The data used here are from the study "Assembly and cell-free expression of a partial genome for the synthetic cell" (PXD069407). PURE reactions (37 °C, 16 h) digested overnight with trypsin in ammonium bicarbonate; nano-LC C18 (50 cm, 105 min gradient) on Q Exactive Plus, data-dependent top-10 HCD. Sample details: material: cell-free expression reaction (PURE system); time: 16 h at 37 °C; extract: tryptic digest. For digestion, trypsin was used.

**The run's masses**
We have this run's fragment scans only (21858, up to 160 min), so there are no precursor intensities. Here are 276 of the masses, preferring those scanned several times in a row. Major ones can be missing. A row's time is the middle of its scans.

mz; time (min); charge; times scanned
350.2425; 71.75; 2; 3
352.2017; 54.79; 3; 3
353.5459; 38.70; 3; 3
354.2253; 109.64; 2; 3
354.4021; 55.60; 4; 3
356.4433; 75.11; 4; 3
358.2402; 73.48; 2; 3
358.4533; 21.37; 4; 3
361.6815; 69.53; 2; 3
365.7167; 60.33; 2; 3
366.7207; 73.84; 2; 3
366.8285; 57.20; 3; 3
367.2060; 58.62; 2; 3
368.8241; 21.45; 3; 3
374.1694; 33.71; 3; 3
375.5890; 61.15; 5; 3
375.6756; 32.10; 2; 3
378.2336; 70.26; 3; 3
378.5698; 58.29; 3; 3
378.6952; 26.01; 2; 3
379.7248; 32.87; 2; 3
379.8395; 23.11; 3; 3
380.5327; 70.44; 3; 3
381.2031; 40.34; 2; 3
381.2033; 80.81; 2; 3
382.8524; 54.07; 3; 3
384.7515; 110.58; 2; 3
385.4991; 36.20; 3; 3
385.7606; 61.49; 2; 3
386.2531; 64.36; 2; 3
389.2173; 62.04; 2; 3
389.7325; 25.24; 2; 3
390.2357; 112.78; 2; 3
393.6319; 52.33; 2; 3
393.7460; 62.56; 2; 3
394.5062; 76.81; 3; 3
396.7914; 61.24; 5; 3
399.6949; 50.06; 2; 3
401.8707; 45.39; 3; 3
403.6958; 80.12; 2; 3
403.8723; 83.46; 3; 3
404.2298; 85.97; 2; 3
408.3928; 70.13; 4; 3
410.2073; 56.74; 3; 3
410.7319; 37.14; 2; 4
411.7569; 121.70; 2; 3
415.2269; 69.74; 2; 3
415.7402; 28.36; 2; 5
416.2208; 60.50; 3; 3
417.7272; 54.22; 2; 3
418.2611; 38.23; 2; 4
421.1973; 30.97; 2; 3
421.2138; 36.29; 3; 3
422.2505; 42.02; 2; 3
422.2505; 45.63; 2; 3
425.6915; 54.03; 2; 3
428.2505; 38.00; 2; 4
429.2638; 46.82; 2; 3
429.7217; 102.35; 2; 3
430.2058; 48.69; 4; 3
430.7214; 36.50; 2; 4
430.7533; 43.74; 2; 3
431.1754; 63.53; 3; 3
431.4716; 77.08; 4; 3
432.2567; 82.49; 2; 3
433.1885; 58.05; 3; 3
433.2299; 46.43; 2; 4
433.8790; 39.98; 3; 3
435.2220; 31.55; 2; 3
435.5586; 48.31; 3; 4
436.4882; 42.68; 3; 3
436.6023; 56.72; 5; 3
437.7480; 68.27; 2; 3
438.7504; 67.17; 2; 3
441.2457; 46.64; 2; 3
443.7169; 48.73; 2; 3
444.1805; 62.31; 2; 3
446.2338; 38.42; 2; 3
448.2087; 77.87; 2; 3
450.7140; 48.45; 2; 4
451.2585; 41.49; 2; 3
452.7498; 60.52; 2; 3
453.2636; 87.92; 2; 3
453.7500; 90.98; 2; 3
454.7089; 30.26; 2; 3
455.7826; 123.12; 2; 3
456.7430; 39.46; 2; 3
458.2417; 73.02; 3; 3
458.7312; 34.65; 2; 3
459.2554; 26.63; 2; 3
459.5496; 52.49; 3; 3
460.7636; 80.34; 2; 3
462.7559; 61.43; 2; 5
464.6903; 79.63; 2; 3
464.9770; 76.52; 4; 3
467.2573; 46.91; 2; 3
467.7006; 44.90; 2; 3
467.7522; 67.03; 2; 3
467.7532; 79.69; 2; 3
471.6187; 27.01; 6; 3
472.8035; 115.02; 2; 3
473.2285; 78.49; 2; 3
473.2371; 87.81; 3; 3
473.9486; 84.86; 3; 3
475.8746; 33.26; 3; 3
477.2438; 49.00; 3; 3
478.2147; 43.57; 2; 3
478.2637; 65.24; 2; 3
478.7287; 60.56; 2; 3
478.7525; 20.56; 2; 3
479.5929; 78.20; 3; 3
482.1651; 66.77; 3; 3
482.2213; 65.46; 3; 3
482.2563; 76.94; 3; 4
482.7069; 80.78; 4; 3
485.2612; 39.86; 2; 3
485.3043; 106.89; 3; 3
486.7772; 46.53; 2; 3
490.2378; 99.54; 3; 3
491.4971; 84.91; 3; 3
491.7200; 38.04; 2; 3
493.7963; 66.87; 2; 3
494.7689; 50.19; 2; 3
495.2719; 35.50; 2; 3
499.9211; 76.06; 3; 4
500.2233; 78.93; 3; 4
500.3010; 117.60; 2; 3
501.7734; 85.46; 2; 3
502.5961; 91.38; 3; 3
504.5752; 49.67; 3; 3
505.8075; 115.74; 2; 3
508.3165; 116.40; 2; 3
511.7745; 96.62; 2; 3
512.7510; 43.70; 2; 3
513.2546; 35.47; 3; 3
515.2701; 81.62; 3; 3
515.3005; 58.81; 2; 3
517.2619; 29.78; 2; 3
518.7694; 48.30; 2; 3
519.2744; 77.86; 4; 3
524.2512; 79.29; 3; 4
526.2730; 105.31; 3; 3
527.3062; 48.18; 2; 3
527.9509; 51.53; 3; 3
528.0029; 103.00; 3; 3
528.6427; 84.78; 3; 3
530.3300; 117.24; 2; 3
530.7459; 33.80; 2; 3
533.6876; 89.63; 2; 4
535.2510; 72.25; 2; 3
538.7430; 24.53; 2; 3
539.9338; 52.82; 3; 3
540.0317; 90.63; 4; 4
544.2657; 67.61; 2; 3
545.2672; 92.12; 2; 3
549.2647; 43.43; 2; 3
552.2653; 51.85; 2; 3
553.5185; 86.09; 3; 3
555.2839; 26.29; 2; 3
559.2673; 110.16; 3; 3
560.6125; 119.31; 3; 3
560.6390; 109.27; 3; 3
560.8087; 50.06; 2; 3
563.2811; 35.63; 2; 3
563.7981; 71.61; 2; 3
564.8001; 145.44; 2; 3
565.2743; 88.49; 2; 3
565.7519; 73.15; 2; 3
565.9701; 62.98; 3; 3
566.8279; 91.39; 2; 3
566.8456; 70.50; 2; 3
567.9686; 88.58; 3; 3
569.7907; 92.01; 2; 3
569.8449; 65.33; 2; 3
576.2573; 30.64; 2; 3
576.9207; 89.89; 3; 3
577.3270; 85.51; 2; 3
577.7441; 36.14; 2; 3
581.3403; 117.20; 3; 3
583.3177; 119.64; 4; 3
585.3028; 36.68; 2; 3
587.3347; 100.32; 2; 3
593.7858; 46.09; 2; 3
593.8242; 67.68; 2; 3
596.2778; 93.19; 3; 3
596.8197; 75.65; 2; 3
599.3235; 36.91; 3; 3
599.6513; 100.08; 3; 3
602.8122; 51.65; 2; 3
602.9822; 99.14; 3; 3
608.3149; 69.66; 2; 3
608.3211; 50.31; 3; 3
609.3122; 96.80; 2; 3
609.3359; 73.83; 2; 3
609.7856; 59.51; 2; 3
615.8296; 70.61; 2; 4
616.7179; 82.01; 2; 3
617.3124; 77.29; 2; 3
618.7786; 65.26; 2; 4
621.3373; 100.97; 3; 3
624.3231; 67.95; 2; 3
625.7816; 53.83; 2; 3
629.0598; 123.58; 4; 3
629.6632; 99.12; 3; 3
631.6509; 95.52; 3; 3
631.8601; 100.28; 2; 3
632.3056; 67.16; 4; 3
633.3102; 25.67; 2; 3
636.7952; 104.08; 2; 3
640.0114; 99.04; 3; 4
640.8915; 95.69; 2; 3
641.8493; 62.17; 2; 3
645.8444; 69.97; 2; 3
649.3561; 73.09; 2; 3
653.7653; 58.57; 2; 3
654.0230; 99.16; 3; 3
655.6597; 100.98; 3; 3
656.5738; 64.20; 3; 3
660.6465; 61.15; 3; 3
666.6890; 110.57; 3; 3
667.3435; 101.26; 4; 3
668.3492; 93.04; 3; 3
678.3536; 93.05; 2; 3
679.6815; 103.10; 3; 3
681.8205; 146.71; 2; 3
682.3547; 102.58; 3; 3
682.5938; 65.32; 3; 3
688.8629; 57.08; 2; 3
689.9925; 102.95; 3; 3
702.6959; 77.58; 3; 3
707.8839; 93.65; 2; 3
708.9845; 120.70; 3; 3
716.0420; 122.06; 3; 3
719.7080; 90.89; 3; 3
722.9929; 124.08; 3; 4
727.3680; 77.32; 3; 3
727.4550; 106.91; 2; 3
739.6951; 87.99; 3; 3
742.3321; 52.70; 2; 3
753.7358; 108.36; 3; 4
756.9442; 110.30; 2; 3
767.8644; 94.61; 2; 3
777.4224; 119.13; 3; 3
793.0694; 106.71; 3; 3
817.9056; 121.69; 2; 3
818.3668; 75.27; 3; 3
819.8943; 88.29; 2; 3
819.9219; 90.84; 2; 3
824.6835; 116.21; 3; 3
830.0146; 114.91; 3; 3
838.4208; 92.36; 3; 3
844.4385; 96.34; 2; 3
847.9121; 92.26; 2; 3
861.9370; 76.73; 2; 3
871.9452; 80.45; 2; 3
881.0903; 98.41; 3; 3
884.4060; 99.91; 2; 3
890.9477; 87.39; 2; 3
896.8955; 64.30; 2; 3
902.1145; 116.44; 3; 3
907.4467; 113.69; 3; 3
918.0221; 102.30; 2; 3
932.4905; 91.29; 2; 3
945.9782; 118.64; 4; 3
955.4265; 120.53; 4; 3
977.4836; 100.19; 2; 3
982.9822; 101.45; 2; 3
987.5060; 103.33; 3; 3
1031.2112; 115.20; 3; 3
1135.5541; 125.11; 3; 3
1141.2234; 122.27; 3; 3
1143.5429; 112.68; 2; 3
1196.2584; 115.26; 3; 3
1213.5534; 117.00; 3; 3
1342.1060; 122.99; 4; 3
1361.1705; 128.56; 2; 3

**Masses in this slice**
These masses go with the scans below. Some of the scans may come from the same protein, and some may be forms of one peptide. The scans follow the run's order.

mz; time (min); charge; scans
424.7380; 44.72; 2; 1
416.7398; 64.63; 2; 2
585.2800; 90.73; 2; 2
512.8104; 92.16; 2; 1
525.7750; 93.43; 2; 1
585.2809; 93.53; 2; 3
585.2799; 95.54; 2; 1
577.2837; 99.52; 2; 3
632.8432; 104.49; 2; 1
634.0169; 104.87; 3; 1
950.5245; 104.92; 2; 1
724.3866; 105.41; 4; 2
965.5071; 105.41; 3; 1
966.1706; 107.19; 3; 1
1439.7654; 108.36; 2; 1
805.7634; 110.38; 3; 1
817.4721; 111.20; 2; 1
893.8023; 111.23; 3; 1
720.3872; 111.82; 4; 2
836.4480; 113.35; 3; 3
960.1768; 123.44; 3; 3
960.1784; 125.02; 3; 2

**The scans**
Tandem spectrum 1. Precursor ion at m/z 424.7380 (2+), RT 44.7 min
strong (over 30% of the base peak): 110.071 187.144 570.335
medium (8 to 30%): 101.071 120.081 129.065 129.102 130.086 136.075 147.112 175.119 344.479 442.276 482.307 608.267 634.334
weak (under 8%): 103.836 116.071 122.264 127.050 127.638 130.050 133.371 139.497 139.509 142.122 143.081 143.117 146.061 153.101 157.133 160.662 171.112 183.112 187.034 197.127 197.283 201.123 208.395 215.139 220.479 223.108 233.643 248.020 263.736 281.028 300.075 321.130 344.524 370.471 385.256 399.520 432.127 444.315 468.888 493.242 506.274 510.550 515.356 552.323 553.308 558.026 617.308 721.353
Candidates, best first:
1) TIQAM[+15.9949]LR (30%)
2) anything else (70%)
Source protein: Glycerol-3-phosphate acyltransferase (plsB, P0A7A7, Escherichia coli), if the peptide is right
Assigned peaks:
- y1, 175.119
- y4, 506.274
- y5, 634.334
- b2, 215.139
- y4-CH4SO, 442.276
- y5-CH4SO, 570.335
- y5-NH3, 617.308
- b2-H2O, 197.127
- a2, 187.144
- immonium Q, 101.071

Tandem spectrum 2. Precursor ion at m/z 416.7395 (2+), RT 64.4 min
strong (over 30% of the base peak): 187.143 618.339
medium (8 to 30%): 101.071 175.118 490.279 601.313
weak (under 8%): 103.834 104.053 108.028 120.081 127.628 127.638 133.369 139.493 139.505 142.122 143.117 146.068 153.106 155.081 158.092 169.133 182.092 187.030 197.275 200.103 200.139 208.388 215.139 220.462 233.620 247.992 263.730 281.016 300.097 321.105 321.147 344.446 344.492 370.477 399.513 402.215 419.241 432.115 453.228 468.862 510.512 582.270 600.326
Candidates, best first:
1) TIQAMLR (95%)
Source protein: Glycerol-3-phosphate acyltransferase (plsB, P0A7A7, Escherichia coli)
Assigned peaks:
- y1, 175.118
- y3, 419.241
- y4, 490.279
- y5, 618.339
- b2, 215.139
- y1-NH3, 158.092
- y3-NH3, 402.215
- y5-NH3, 601.313
- a2, 187.143
- internal QA, 200.103
- immonium Q, 101.071
- immonium M, 104.053

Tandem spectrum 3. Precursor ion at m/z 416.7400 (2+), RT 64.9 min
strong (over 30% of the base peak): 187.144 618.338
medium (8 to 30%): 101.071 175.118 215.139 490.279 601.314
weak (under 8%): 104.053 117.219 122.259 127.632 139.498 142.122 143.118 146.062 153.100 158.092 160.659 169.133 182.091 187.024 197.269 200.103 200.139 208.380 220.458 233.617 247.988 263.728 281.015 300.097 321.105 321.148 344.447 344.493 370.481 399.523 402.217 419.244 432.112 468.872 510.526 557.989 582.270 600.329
Same precursor as scan 2. Recurring here: scan 2's b2, y1, y3, y4 and y5.
Candidates, best first:
1) TIQAMLR (95%)
Source protein: Glycerol-3-phosphate acyltransferase (plsB, P0A7A7, Escherichia coli)
Assigned peaks:
- y1, 175.118
- y3, 419.244
- y4, 490.279
- y5, 618.338
- b2, 215.139
- y1-NH3, 158.092
- y3-NH3, 402.217
- y5-NH3, 601.314
- a2, 187.144
- internal QA, 200.103
- immonium Q, 101.071
- immonium M, 104.053

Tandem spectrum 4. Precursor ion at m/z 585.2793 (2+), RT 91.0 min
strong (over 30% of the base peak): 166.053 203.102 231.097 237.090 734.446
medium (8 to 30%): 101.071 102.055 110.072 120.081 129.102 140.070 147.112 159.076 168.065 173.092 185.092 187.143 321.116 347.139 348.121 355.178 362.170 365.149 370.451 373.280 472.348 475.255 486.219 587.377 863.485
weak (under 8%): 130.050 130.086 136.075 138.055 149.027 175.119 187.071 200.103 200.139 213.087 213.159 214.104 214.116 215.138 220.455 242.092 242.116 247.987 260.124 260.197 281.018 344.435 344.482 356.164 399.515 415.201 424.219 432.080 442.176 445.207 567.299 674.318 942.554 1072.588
Candidates, best first:
1) TGTLSMTIQAM[+15.9949] (99%)
Source protein: Glycerol-3-phosphate acyltransferase (plsB, P0A7A7, Escherichia coli)
Assigned peaks:
- y1, 166.053
- y2, 237.090
- y3, 365.149
- b2, 159.076
- b3, 260.124
- y1-CH4SO, 102.055
- y2-CH4SO, 173.092
- y3-H2O, 347.139
- y3-NH3, 348.121
- b3-H2O, 242.116
- b7-H2O, 674.318
- immonium Q, 101.071

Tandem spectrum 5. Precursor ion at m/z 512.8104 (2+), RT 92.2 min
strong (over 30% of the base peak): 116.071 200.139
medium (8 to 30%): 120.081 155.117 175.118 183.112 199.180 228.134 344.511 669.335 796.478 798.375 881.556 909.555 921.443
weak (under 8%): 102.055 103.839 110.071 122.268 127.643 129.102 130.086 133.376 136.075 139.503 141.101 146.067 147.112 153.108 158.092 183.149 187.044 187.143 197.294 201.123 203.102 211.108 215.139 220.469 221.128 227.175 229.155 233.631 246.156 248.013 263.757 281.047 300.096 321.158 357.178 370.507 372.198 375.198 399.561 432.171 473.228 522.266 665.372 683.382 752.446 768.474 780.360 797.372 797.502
Candidates, best first:
1) GGTRPITLIP (55%)
2) anything else (45%)
Source protein: Glycerol-3-phosphate acyltransferase (plsB, P0A7A7, Escherichia coli), if the peptide is right
Assigned peaks:
- y1, 116.071
- y2, 229.155
- b4, 372.198
- b7, 683.382
- b8, 796.478
- b9, 909.555
- b7-H2O, 665.372
- a8, 768.474
- a9, 881.556

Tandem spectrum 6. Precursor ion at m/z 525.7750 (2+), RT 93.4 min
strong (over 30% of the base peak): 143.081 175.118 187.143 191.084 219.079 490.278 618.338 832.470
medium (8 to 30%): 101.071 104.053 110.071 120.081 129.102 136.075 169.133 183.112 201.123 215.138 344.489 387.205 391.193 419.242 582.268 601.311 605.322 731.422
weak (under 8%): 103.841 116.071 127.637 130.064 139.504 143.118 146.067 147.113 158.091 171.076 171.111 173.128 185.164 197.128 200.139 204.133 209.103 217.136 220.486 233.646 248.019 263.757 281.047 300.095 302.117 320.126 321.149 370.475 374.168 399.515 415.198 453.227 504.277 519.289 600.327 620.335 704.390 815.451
Compared with scan 3, this peptide measures about 218.07 Da heavier. Recurring here: scan 3's y1, y3, y4 and y5.
Candidates, best first:
1) SMTIQAMLR (99%)
Source protein: Glycerol-3-phosphate acyltransferase (plsB, P0A7A7, Escherichia coli)
Assigned peaks:
- y1, 175.118
- y3, 419.242
- y4, 490.278
- y5, 618.338
- y6, 731.422
- y7, 832.470
- b2, 219.079
- b3, 320.126
- y1-NH3, 158.091
- y5-NH3, 601.311
- y7-NH3, 815.451
- b3-H2O, 302.117
- b4-H2O, 415.198
- a2, 191.084
- internal TI-CO, 187.143
- internal TI-H2O, 197.128
- internal TI, 215.138
- immonium Q, 101.071
- immonium M, 104.053

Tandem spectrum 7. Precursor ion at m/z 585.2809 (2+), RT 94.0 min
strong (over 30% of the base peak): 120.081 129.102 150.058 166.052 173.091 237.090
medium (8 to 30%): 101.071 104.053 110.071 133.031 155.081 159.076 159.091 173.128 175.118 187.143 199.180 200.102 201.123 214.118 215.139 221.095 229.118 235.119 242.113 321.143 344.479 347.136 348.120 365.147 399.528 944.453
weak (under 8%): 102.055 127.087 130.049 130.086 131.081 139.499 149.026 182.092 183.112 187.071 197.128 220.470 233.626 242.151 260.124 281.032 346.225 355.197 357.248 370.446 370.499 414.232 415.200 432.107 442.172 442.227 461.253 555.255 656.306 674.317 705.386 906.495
Same precursor as scan 4, but 3 min later. The peaks in common include that scan's b2, b3, y1, y2 and y3.
Candidates, best first:
1) TGTLSMTIQAM[+15.9949] (99%)
Source protein: Glycerol-3-phosphate acyltransferase (plsB, P0A7A7, Escherichia coli)
Assigned peaks:
- y1, 166.052
- y2, 237.090
- y3, 365.147
- b2, 159.076
- b3, 260.124
- y1-CH4SO, 102.055
- y2-CH4SO, 173.091
- y3-H2O, 347.136
- y3-NH3, 348.120
- y4-CH4SO, 414.232
- b3-H2O, 242.113
- b4-H2O, 355.197
- b5-H2O, 442.227
- b7-H2O, 674.317
- a2, 131.081
- immonium Q, 101.071
- immonium M, 104.053

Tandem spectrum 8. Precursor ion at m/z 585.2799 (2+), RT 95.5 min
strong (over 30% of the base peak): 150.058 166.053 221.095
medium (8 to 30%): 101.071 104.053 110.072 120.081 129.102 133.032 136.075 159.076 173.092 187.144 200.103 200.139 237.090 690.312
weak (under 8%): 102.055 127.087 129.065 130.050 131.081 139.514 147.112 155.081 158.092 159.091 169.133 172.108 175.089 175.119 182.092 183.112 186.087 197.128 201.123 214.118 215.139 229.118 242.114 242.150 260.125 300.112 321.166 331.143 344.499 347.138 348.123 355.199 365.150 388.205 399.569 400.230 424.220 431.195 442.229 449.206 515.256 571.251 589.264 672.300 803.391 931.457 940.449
Candidates, best first:
1) TGTLSM[+15.9949]TIQAM (75%)
2) anything else (25%)
Source protein: Glycerol-3-phosphate acyltransferase (plsB, P0A7A7, Escherichia coli), if the peptide is right
Assigned peaks:
- y1, 150.058
- y2, 221.095
- b2, 159.076
- b3, 260.125
- y3-H2O, 331.143
- b3-H2O, 242.114
- b4-H2O, 355.199
- b5-H2O, 442.229
- b6-H2O, 589.264
- b7-H2O, 690.312
- b8-H2O, 803.391
- b9-H2O, 931.457
- a2, 131.081
- internal TLSM[+15.9949], 449.206
- immonium Q, 101.071
- immonium M, 104.053

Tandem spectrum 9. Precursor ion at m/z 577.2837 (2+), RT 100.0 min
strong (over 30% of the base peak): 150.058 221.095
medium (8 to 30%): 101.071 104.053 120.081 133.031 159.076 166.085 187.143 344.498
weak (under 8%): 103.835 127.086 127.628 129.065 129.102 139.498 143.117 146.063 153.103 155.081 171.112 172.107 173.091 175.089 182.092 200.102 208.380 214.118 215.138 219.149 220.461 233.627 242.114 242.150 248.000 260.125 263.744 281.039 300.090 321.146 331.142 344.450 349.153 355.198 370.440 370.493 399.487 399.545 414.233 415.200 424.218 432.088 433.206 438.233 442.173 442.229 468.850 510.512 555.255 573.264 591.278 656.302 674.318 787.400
Compared with scan 4, this peptide measures about 15.99 Da lighter. The peaks in common include scan 4's b2 and b3. Moved by the same mass: scan 4's y1 to 150.058, y2 to 221.095, y3 to 349.153.
Candidates, best first:
1) TGTLSMTIQAM (99%)
Source protein: Glycerol-3-phosphate acyltransferase (plsB, P0A7A7, Escherichia coli)
Assigned peaks:
- y1, 150.058
- y2, 221.095
- y3, 349.153
- b2, 159.076
- b3, 260.125
- b6, 591.278
- y3-H2O, 331.142
- b3-H2O, 242.114
- b4-H2O, 355.198
- b5-H2O, 442.229
- b6-H2O, 573.264
- b7-H2O, 674.318
- b8-H2O, 787.400
- internal QA-CO, 172.107
- internal TL-CO, 187.143
- internal QA, 200.102
- internal TL, 215.138
- internal IQ, 242.150
- internal TIQA, 414.233
- immonium Q, 101.071
- immonium M, 104.053

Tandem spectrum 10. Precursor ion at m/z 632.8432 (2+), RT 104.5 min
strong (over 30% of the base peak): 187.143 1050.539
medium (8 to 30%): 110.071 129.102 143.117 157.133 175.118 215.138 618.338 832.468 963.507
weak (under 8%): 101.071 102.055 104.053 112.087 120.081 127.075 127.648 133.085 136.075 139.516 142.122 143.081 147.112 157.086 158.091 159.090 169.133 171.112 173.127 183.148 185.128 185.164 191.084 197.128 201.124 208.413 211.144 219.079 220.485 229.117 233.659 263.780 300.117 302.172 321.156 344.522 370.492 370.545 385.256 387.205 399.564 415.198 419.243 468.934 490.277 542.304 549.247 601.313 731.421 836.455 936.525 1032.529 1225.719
Against scan 6, the neutral mass is about 214.14 Da heavier. Shared peaks include that scan's y1, y3, y4, y5, y6 and y7.
Candidates, best first:
1) TLSMTIQAMLR (99%)
Source protein: Glycerol-3-phosphate acyltransferase (plsB, P0A7A7, Escherichia coli)
Assigned peaks:
- y1, 175.118
- y3, 419.243
- y4, 490.277
- y5, 618.338
- y6, 731.421
- y7, 832.468
- y8, 963.507
- y9, 1050.539
- b2, 215.138
- b3, 302.172
- y1-NH3, 158.091
- y5-NH3, 601.313
- y9-H2O, 1032.529
- b2-H2O, 197.128
- b4-H2O, 415.198
- a2, 187.143
- internal LS-CO, 173.127
- internal SM-CO, 191.084
- internal LS, 201.124
- internal SM, 219.079
- immonium Q, 101.071
- immonium M, 104.053
- immonium R-NH3, 112.087

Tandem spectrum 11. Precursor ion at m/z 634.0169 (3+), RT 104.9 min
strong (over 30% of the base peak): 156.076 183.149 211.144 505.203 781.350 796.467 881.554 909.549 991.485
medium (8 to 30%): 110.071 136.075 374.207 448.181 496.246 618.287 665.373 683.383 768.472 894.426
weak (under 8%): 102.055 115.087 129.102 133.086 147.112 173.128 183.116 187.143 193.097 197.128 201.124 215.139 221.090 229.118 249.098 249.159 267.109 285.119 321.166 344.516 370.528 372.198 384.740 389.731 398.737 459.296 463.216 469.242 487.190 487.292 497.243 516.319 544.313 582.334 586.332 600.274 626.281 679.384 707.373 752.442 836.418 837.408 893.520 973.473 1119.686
Candidates, best first:
1) GGTRPITLIPIYIGYEH (99%)
Source protein: Glycerol-3-phosphate acyltransferase (plsB, P0A7A7, Escherichia coli)
Assigned peaks:
- y1, 156.076
- y2, 285.119
- y3, 448.181
- y4, 505.203
- y5, 618.287
- y6, 781.350
- y7, 894.426
- y8, 991.485
- y8++, 496.246
- b4, 372.198
- b6, 582.334
- b7, 683.383
- b8, 796.467
- b8++, 398.737
- b9, 909.549
- b11, 1119.686
- y2-H2O, 267.109
- y4-H2O, 487.190
- y5-H2O, 600.274
- y8-H2O, 973.473
- b7-H2O, 665.373
- b8-H2O++, 389.731
- a8, 768.472
- a9, 881.554
- internal PI-CO, 183.149
- internal IT-CO, 187.143
- internal GY-CO, 193.097
- internal IT-H2O, 197.128
- internal PI, 211.144
- internal IT, 215.139
- internal GY, 221.090
- internal PIY, 374.207
- internal IGYE, 463.216
- internal IPIY, 487.292
- internal PIYIG, 544.313
- internal PIYIGY, 707.373
- immonium E, 102.055
- immonium H, 110.071
- immonium Y, 136.075

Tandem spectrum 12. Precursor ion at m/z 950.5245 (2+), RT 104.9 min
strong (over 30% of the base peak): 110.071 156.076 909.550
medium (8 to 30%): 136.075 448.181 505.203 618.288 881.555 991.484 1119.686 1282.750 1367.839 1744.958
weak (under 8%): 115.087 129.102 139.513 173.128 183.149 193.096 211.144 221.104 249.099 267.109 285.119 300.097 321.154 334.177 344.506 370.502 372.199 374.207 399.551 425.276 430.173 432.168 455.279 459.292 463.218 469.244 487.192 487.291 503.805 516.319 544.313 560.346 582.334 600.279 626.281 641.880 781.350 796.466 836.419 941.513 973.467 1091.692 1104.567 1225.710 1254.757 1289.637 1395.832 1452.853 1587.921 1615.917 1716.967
The same neutral mass as scan 11, at another charge and at about the same time. Shared peaks include scan 11's b11, y1, y2, y3, y4, y5, y6 and y8.
Candidates, best first:
1) GGTRPITLIPIYIGYEH (99%)
Source protein: Glycerol-3-phosphate acyltransferase (plsB, P0A7A7, Escherichia coli)
Assigned peaks:
- y1, 156.076
- y2, 285.119
- y3, 448.181
- y4, 505.203
- y5, 618.288
- y6, 781.350
- y8, 991.484
- y9, 1104.567
- b4, 372.199
- b6, 582.334
- b8, 796.466
- b9, 909.550
- b9++, 455.279
- b10++, 503.805
- b11, 1119.686
- b11++, 560.346
- b12, 1282.750
- b12++, 641.880
- b13, 1395.832
- b14, 1452.853
- b15, 1615.917
- b16, 1744.958
- y2-H2O, 267.109
- y3-H2O, 430.173
- y4-H2O, 487.192
- y5-H2O, 600.279
- y8-H2O, 973.467
- a9, 881.555
- a11, 1091.692
- a12, 1254.757
- a13, 1367.839
- a15, 1587.921
- a16, 1716.967
- precursor-H2O++, 941.513
- internal PI-CO, 183.149
- internal PI, 211.144
- internal YIG, 334.177
- internal PIY, 374.207
- internal PITL, 425.276
- internal IGYE, 463.218
- internal IPIY, 487.291
- internal PIYIG, 544.313
- immonium H, 110.071
- immonium Y, 136.075

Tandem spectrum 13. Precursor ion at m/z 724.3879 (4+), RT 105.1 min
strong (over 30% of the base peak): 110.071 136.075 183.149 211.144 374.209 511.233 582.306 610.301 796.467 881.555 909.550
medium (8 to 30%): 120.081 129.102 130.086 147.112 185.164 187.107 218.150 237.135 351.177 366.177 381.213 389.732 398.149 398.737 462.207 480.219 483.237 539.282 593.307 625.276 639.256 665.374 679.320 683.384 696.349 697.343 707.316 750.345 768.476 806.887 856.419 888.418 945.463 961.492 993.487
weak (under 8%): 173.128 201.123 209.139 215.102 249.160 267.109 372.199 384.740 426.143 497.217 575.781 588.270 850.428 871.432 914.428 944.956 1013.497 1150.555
Against scan 12, this peptide measures about 994.49 Da heavier. Shared peaks include that scan's b4, b8 and b9. Shifted by that mass: scan 12's y1 to 1150.555 (y10 here).
Candidates, best first:
1) GGTRPITLIPIYIGYEHVM[+15.9949]EVGTYAK (90%)
Source protein: Glycerol-3-phosphate acyltransferase (plsB, P0A7A7, Escherichia coli)
Assigned peaks:
- y1, 147.112
- y2, 218.150
- y3, 381.213
- y5, 539.282
- y8, 914.428
- y9, 1013.497
- y10, 1150.555
- y10++, 575.781
- y13++, 750.345
- y14++, 806.887
- y15++, 888.418
- y16++, 944.956
- y17++, 993.487
- b4, 372.199
- b7, 683.384
- b8, 796.467
- b8++, 398.737
- b9, 909.550
- y1-H2O, 129.102
- y1-NH3, 130.086
- y2-NH3, 201.123
- y8-CH4SO, 850.428
- y15-CH4SO++, 856.419
- y17-CH4SO++, 961.492
- b7-H2O, 665.374
- b8-H2O++, 389.732
- a8, 768.476
- a9, 881.555
- internal EHV, 366.177
- internal PIY, 374.209
- immonium H, 110.071
- immonium Y, 136.075
- y16++ isotope, 945.463

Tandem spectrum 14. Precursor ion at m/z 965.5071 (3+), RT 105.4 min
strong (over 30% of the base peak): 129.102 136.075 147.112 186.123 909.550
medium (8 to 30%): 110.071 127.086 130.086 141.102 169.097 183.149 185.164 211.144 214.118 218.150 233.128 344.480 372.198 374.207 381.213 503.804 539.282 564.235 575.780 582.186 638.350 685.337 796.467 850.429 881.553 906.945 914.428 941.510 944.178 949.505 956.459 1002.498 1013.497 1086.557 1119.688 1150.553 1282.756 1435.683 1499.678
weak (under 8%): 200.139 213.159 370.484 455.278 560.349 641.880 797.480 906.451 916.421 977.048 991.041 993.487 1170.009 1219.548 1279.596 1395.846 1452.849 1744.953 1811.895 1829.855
Same neutral mass as scan 13, in a different charge state and at about the same time. Shared peaks include scan 13's y2, y3, y5, y8, y9, y10, y10++ and y17++.
Candidates, best first:
1) GGTRPITLIPIYIGYEHVM[+15.9949]EVGTYAK (99%)
Source protein: Glycerol-3-phosphate acyltransferase (plsB, P0A7A7, Escherichia coli)
Assigned peaks:
- y1, 147.112
- y2, 218.150
- y3, 381.213
- y5, 539.282
- y6, 638.350
- y8, 914.428
- y9, 1013.497
- y10, 1150.553
- y10++, 575.780
- y11, 1279.596
- y13, 1499.678
- y17++, 993.487
- b4, 372.198
- b8, 796.467
- b9, 909.550
- b9++, 455.278
- b10++, 503.804
- b11, 1119.688
- b11++, 560.349
- b12, 1282.756
- b12++, 641.880
- b13, 1395.846
- b14, 1452.849
- b16, 1744.953
- b17++, 941.510
- b18++, 991.041
- y1-H2O, 129.102
- y1-NH3, 130.086
- y2-H2O, 200.139
- y8-CH4SO, 850.429
- y10-CH4SO, 1086.557
- y13-CH4SO, 1435.683
- a9, 881.553
- precursor-CH4SO+++, 944.178
- internal PI-CO, 183.149
- internal PI, 211.144
- internal PIY, 374.207
- immonium H, 110.071
- immonium Y, 136.075

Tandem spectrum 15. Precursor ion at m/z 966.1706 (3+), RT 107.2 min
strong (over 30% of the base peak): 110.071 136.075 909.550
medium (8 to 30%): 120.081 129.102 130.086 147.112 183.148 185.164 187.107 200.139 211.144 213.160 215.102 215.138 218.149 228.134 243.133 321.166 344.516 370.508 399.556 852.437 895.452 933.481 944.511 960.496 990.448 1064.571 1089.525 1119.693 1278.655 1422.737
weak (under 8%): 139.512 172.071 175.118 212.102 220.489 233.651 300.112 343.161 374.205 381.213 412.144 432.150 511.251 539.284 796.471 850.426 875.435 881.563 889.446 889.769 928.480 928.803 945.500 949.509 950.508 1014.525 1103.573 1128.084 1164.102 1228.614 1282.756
Candidates, best first:
1) GGTRPITLIPIYIGYEHVM[+15.9949]EVGTYAK at M+2 (70%)
2) GGTRPITLIPIYIGYEH[+15.9949]VMEVGTYAK at M+2 (20%)
Same sequence; the site is what is uncertain.
Source protein: Glycerol-3-phosphate acyltransferase (plsB, P0A7A7, Escherichia coli)
Assigned peaks (top candidate):
- y1, 147.112
- y2, 218.149
- y3, 381.213
- y5, 539.284
- b8, 796.471
- b9, 909.550
- b11, 1119.693
- b12, 1282.756
- b19++, 1064.571
- y1-H2O, 129.102
- y1-NH3, 130.086
- y2-H2O, 200.139
- a9, 881.563
- immonium H, 110.071
- immonium Y, 136.075

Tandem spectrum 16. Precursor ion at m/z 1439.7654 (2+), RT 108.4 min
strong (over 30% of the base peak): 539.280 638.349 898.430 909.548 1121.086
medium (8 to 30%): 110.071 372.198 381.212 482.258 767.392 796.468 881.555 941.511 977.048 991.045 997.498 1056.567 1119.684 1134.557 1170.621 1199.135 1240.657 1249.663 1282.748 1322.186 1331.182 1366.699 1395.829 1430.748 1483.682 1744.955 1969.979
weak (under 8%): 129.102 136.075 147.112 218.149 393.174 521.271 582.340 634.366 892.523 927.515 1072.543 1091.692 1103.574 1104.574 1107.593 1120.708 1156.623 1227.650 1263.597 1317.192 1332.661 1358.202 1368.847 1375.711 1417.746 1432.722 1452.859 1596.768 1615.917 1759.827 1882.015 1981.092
Against scan 14, the neutral mass is about 15.98 Da lighter. Recurring here: that scan's b16, b17++, b18++, y1, y2, y3, y5 and y6. Moved by the same mass: that scan's y8 to 898.430, y9 to 997.498, y10 to 1134.557, y11 to 1263.597, y13 to 1483.682.
Candidates, best first:
1) GGTRPITLIPIYIGYEHVMEVGTYAK (99%)
Source protein: Glycerol-3-phosphate acyltransferase (plsB, P0A7A7, Escherichia coli)
Assigned peaks:
- y1, 147.112
- y2, 218.149
- y3, 381.212
- y4, 482.258
- y5, 539.280
- y6, 638.349
- y7, 767.392
- y8, 898.430
- y9, 997.498
- y10, 1134.557
- y11, 1263.597
- y13, 1483.682
- y14, 1596.768
- y15, 1759.827
- y17, 1969.979
- b4, 372.198
- b8, 796.468
- b9, 909.548
- b11, 1119.684
- b12, 1282.748
- b13, 1395.829
- b14, 1452.859
- b15, 1615.917
- b16, 1744.955
- b17, 1882.015
- b17++, 941.511
- b18, 1981.092
- b18++, 991.045
- b19++, 1056.567
- b20++, 1121.086
- b21++, 1170.621
- b22++, 1199.135
- b23++, 1249.663
- b24++, 1331.182
- b25++, 1366.699
- y1-H2O, 129.102
- y5-H2O, 521.271
- b9-NH3, 892.523
- b23-H2O++, 1240.657
- b24-H2O++, 1322.186
- b25-NH3++, 1358.202
- a9, 881.555
- a11, 1091.692
- precursor-H2O++, 1430.748
- internal GTYA, 393.174
- immonium H, 110.071
- immonium Y, 136.075

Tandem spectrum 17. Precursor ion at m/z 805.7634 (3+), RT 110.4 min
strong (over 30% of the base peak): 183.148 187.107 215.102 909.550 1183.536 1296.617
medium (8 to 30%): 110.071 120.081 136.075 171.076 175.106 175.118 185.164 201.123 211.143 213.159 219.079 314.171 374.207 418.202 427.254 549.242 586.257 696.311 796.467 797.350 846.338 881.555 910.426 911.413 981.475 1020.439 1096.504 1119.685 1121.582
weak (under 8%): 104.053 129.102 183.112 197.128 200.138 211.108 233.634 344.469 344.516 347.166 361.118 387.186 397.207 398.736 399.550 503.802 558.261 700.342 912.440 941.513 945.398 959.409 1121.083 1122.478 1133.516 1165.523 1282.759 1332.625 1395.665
Compared with scan 16, this peptide measures about 463.25 Da lighter. Shared peaks include scan 16's b8, b9, b11, b12, b17++ and b20++. Moved by the same mass: scan 16's y6 to 175.106 (y2 here), y13 to 1020.439 (y9 here), y14 to 1133.516 (y10 here).
Candidates, best first:
1) GGTRPITLIPIYIGYEHVMEVG (90%)
Source protein: Glycerol-3-phosphate acyltransferase (plsB, P0A7A7, Escherichia coli)
Assigned peaks:
- y2, 175.106
- y9, 1020.439
- y10, 1133.516
- b8, 796.467
- b8++, 398.736
- b9, 909.550
- b10++, 503.802
- b11, 1119.685
- b12, 1282.759
- b17++, 941.513
- b20++, 1121.083
- y8-H2O, 945.398
- y10-H2O++, 558.261
- a9, 881.555
- internal PIY, 374.207
- immonium M, 104.053
- immonium H, 110.071
- immonium Y, 136.075
- b20++ isotope, 1121.582

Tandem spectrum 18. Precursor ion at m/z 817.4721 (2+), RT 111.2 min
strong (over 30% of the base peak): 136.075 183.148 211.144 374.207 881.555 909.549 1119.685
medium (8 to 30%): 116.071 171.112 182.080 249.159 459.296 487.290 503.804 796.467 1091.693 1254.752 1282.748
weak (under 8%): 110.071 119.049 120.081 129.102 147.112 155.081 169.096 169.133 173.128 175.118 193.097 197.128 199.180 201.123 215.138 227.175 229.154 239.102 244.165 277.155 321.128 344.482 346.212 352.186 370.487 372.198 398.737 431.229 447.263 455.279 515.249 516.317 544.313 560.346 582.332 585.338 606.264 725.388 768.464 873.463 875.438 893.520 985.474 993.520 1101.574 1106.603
Compared with scan 11, the neutral mass is about 266.10 Da lighter. The peaks in common include scan 11's b4, b6, b8, b8++, b9 and b11. Moved by the same mass: that scan's y3 to 182.080 (y1 here), y4 to 239.102 (y2 here), y5 to 352.186 (y3 here), y6 to 515.249 (y4 here), y8 to 725.388 (y6 here).
Candidates, best first:
1) GGTRPITLIPIYIGY (99%)
Source protein: Glycerol-3-phosphate acyltransferase (plsB, P0A7A7, Escherichia coli)
Assigned peaks:
- y1, 182.080
- y2, 239.102
- y3, 352.186
- y4, 515.249
- y6, 725.388
- b4, 372.198
- b6, 582.332
- b8, 796.467
- b8++, 398.737
- b9, 909.549
- b9++, 455.279
- b10++, 503.804
- b11, 1119.685
- b11++, 560.346
- b12, 1282.748
- a9, 881.555
- a11, 1091.693
- a12, 1254.752
- internal IG, 171.112
- internal PI-CO, 183.148
- internal IT-H2O, 197.128
- internal LI-CO, 199.180
- internal PI, 211.144
- internal IT, 215.138
- internal LI, 227.175
- internal IY-CO, 249.159
- internal IY, 277.155
- internal PIY, 374.207
- internal IPIY, 487.290
- internal PIYIG, 544.313
- immonium Y, 136.075

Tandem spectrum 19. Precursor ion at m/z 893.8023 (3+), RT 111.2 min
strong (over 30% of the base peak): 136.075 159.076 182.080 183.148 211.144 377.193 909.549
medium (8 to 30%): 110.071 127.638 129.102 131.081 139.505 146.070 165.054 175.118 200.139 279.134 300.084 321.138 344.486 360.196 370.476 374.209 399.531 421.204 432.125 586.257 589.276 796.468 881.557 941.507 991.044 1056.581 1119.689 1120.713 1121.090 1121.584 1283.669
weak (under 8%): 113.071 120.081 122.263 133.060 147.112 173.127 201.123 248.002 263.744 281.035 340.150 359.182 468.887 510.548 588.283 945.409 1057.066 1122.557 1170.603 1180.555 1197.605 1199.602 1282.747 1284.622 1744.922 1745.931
Against scan 16, this peptide measures about 199.13 Da lighter. Recurring here: scan 16's b9, b11, b12, b17++, b18++, b19++, b20++ and b21++. Moved by the same mass: scan 16's y3 to 182.080 (y1 here), y5 to 340.150 (y3 here).
Candidates, best first:
1) GGTRPITLIPIYIGYEHVMEVGTY (90%)
Source protein: Glycerol-3-phosphate acyltransferase (plsB, P0A7A7, Escherichia coli)
Assigned peaks:
- y1, 182.080
- y3, 340.150
- b8, 796.468
- b9, 909.549
- b11, 1119.689
- b12, 1282.747
- b17++, 941.507
- b18++, 991.044
- b19++, 1056.581
- b20++, 1121.090
- b21++, 1170.603
- y4-H2O, 421.204
- a9, 881.557
- internal PIY, 374.209
- immonium H, 110.071
- immonium Y, 136.075
- b20++ isotope, 1121.584

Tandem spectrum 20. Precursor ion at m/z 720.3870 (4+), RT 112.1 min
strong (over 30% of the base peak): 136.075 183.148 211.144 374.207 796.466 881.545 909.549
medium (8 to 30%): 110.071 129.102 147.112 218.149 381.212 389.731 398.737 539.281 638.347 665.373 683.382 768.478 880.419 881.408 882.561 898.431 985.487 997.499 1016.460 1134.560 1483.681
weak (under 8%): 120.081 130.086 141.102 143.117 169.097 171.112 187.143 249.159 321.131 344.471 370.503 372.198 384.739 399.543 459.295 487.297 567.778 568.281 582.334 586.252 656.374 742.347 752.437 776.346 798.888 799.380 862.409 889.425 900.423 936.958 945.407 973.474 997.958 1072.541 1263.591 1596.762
The same neutral mass as scan 16, at another charge, but 4 min later. Recurring here: scan 16's y5, y6, y8, y9, y10, y11, y13 and y14.
Candidates, best first:
1) GGTRPITLIPIYIGYEHVMEVGTYAK (99%)
Source protein: Glycerol-3-phosphate acyltransferase (plsB, P0A7A7, Escherichia coli)
Assigned peaks:
- y1, 147.112
- y2, 218.149
- y3, 381.212
- y5, 539.281
- y6, 638.347
- y8, 898.431
- y9, 997.499
- y10, 1134.560
- y10++, 567.778
- y11, 1263.591
- y13, 1483.681
- y13++, 742.347
- y14, 1596.762
- y14++, 798.888
- y15++, 880.419
- y16++, 936.958
- y17++, 985.487
- b4, 372.198
- b6, 582.334
- b7, 683.382
- b8, 796.466
- b8++, 398.737
- b9, 909.549
- y1-H2O, 129.102
- y1-NH3, 130.086
- y8-NH3, 881.408
- b7-H2O, 665.373
- b8-H2O++, 389.731
- internal IG-CO, 143.117
- internal IG, 171.112
- internal PI-CO, 183.148
- internal PI, 211.144
- internal PIY, 374.207
- immonium H, 110.071
- immonium Y, 136.075
- y10++ isotope, 568.281

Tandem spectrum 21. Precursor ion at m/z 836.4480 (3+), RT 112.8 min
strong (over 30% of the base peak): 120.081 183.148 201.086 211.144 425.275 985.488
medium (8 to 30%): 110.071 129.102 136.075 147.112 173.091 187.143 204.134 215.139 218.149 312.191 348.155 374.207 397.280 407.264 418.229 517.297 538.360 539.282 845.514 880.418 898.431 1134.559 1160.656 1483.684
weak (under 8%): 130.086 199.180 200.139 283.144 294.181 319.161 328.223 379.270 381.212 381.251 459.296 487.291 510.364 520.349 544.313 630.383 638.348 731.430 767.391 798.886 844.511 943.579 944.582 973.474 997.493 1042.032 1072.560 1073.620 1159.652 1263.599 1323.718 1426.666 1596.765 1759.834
Against scan 16, the neutral mass is about 371.19 Da lighter. Recurring here: that scan's y7, y8, y9, y10, y11, y13, y14 and y15. Moved by the same mass: that scan's b8 to 425.275 (b4 here), b9 to 538.360 (b5 here).
Candidates, best first:
1) PITLIPIYIGYEHVMEVGTYAK (99%)
Source protein: Glycerol-3-phosphate acyltransferase (plsB, P0A7A7, Escherichia coli)
Assigned peaks:
- y1, 147.112
- y2, 218.149
- y3, 381.212
- y5, 539.282
- y6, 638.348
- y7, 767.391
- y8, 898.431
- y9, 997.493
- y10, 1134.559
- y11, 1263.599
- y12, 1426.666
- y13, 1483.684
- y14, 1596.765
- y14++, 798.886
- y15, 1759.834
- y15++, 880.418
- y17++, 985.488
- y18++, 1042.032
- b2, 211.144
- b3, 312.191
- b4, 425.275
- b5, 538.360
- y1-H2O, 129.102
- y1-NH3, 130.086
- y2-H2O, 200.139
- b3-H2O, 294.181
- b4-H2O, 407.264
- b5-H2O, 520.349
- a2, 183.148
- a4, 397.280
- a5, 510.364
- internal IT-CO, 187.143
- internal IT, 215.139
- internal ITL, 328.223
- internal PIY, 374.207
- internal IPIY, 487.291
- internal PIYIG, 544.313
- immonium H, 110.071
- immonium Y, 136.075

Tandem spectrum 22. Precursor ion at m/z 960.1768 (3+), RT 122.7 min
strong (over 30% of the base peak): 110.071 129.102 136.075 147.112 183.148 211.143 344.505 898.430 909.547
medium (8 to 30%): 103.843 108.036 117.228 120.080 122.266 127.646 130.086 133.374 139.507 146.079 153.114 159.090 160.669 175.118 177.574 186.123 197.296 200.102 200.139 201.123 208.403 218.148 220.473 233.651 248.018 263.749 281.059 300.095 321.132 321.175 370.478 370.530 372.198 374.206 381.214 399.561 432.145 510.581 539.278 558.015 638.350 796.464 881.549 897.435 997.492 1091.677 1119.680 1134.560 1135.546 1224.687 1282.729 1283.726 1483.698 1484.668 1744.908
The same neutral mass as scan 16, at another charge, but 14 min later. The peaks in common include that scan's y2, y3, y5, y6, y8, y9, y10 and y13.
Candidates, best first:
1) GGTRPITLIPIYIGYEHVMEVGTYAK (99%)
Source protein: Glycerol-3-phosphate acyltransferase (plsB, P0A7A7, Escherichia coli)
Assigned peaks:
- y1, 147.112
- y2, 218.148
- y3, 381.214
- y5, 539.278
- y6, 638.350
- y8, 898.430
- y9, 997.492
- y10, 1134.560
- y13, 1483.698
- b4, 372.198
- b8, 796.464
- b9, 909.547
- b11, 1119.680
- b12, 1282.729
- y1-H2O, 129.102
- y1-NH3, 130.086
- y2-H2O, 200.139
- y2-NH3, 201.123
- a9, 881.549
- internal PI-CO, 183.148
- internal PI, 211.143
- internal PIY, 374.206
- immonium H, 110.071
- immonium Y, 136.075
- b12 isotope, 1283.726

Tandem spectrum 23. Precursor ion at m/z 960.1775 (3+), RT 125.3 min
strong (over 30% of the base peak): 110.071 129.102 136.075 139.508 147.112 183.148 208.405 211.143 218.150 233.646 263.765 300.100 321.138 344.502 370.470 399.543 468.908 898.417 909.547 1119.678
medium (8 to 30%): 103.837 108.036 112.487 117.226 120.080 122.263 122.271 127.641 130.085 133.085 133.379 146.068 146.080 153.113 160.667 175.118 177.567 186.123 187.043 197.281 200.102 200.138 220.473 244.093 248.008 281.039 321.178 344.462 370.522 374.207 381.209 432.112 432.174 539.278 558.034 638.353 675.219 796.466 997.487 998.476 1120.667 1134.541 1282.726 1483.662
Same precursor as scan 22, but 3 min later. Shared peaks include that scan's y1, y2, y3, y5, y6, y8, y9 and y10.
Candidates, best first:
1) GGTRPITLIPIYIGYEHVMEVGTYAK (90%)
Source protein: Glycerol-3-phosphate acyltransferase (plsB, P0A7A7, Escherichia coli)
Assigned peaks:
- y1, 147.112
- y2, 218.150
- y3, 381.209
- y5, 539.278
- y6, 638.353
- y8, 898.417
- y9, 997.487
- y10, 1134.541
- y13, 1483.662
- b8, 796.466
- b9, 909.547
- b11, 1119.678
- b12, 1282.726
- y1-H2O, 129.102
- y1-NH3, 130.085
- y2-H2O, 200.138
- internal PIY, 374.207
- immonium H, 110.071
- immonium Y, 136.075

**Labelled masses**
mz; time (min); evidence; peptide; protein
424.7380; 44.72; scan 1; TIQAM[+15.9949]LR (only a guess); plsB, if the peptide is right
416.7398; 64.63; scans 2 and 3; TIQAMLR; plsB
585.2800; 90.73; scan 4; TGTLSMTIQAM[+15.9949]; plsB
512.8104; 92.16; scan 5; GGTRPITLIP (uncertain); plsB, if the peptide is right
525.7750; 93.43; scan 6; SMTIQAMLR; plsB
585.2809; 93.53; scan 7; TGTLSMTIQAM[+15.9949]; plsB
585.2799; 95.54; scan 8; TGTLSM[+15.9949]TIQAM (uncertain); plsB, if the peptide is right
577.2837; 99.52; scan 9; TGTLSMTIQAM; plsB
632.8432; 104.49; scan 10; TLSMTIQAMLR; plsB
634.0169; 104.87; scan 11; GGTRPITLIPIYIGYEH; plsB
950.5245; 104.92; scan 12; GGTRPITLIPIYIGYEH; plsB
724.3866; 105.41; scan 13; GGTRPITLIPIYIGYEHVM[+15.9949]EVGTYAK; plsB
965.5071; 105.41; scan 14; GGTRPITLIPIYIGYEHVM[+15.9949]EVGTYAK; plsB
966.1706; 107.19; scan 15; GGTRPITLIPIYIGYEHVM[+15.9949]EVGTYAK at M+2 (site uncertain); plsB
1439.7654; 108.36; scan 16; GGTRPITLIPIYIGYEHVMEVGTYAK; plsB
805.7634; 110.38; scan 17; GGTRPITLIPIYIGYEHVMEVG; plsB
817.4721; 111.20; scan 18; GGTRPITLIPIYIGY; plsB
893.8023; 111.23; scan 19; GGTRPITLIPIYIGYEHVMEVGTY; plsB
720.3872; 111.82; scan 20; GGTRPITLIPIYIGYEHVMEVGTYAK; plsB
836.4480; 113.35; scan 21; PITLIPIYIGYEHVMEVGTYAK; plsB
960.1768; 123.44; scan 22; GGTRPITLIPIYIGYEHVMEVGTYAK; plsB
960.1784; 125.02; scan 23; GGTRPITLIPIYIGYEHVMEVGTYAK; plsB

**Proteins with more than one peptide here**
- Scans 2, 3, 4, 6, 7, 9, 10, 11, 12, 13, 14, 15, 16, 17, 18, 19, 20, 21, 22 and 23: 10 peptides of Glycerol-3-phosphate acyltransferase (plsB, P0A7A7, Escherichia coli). These scans cover residues 399-437 of its 807 residues. Scans 1, 5 and 8 may belong here too.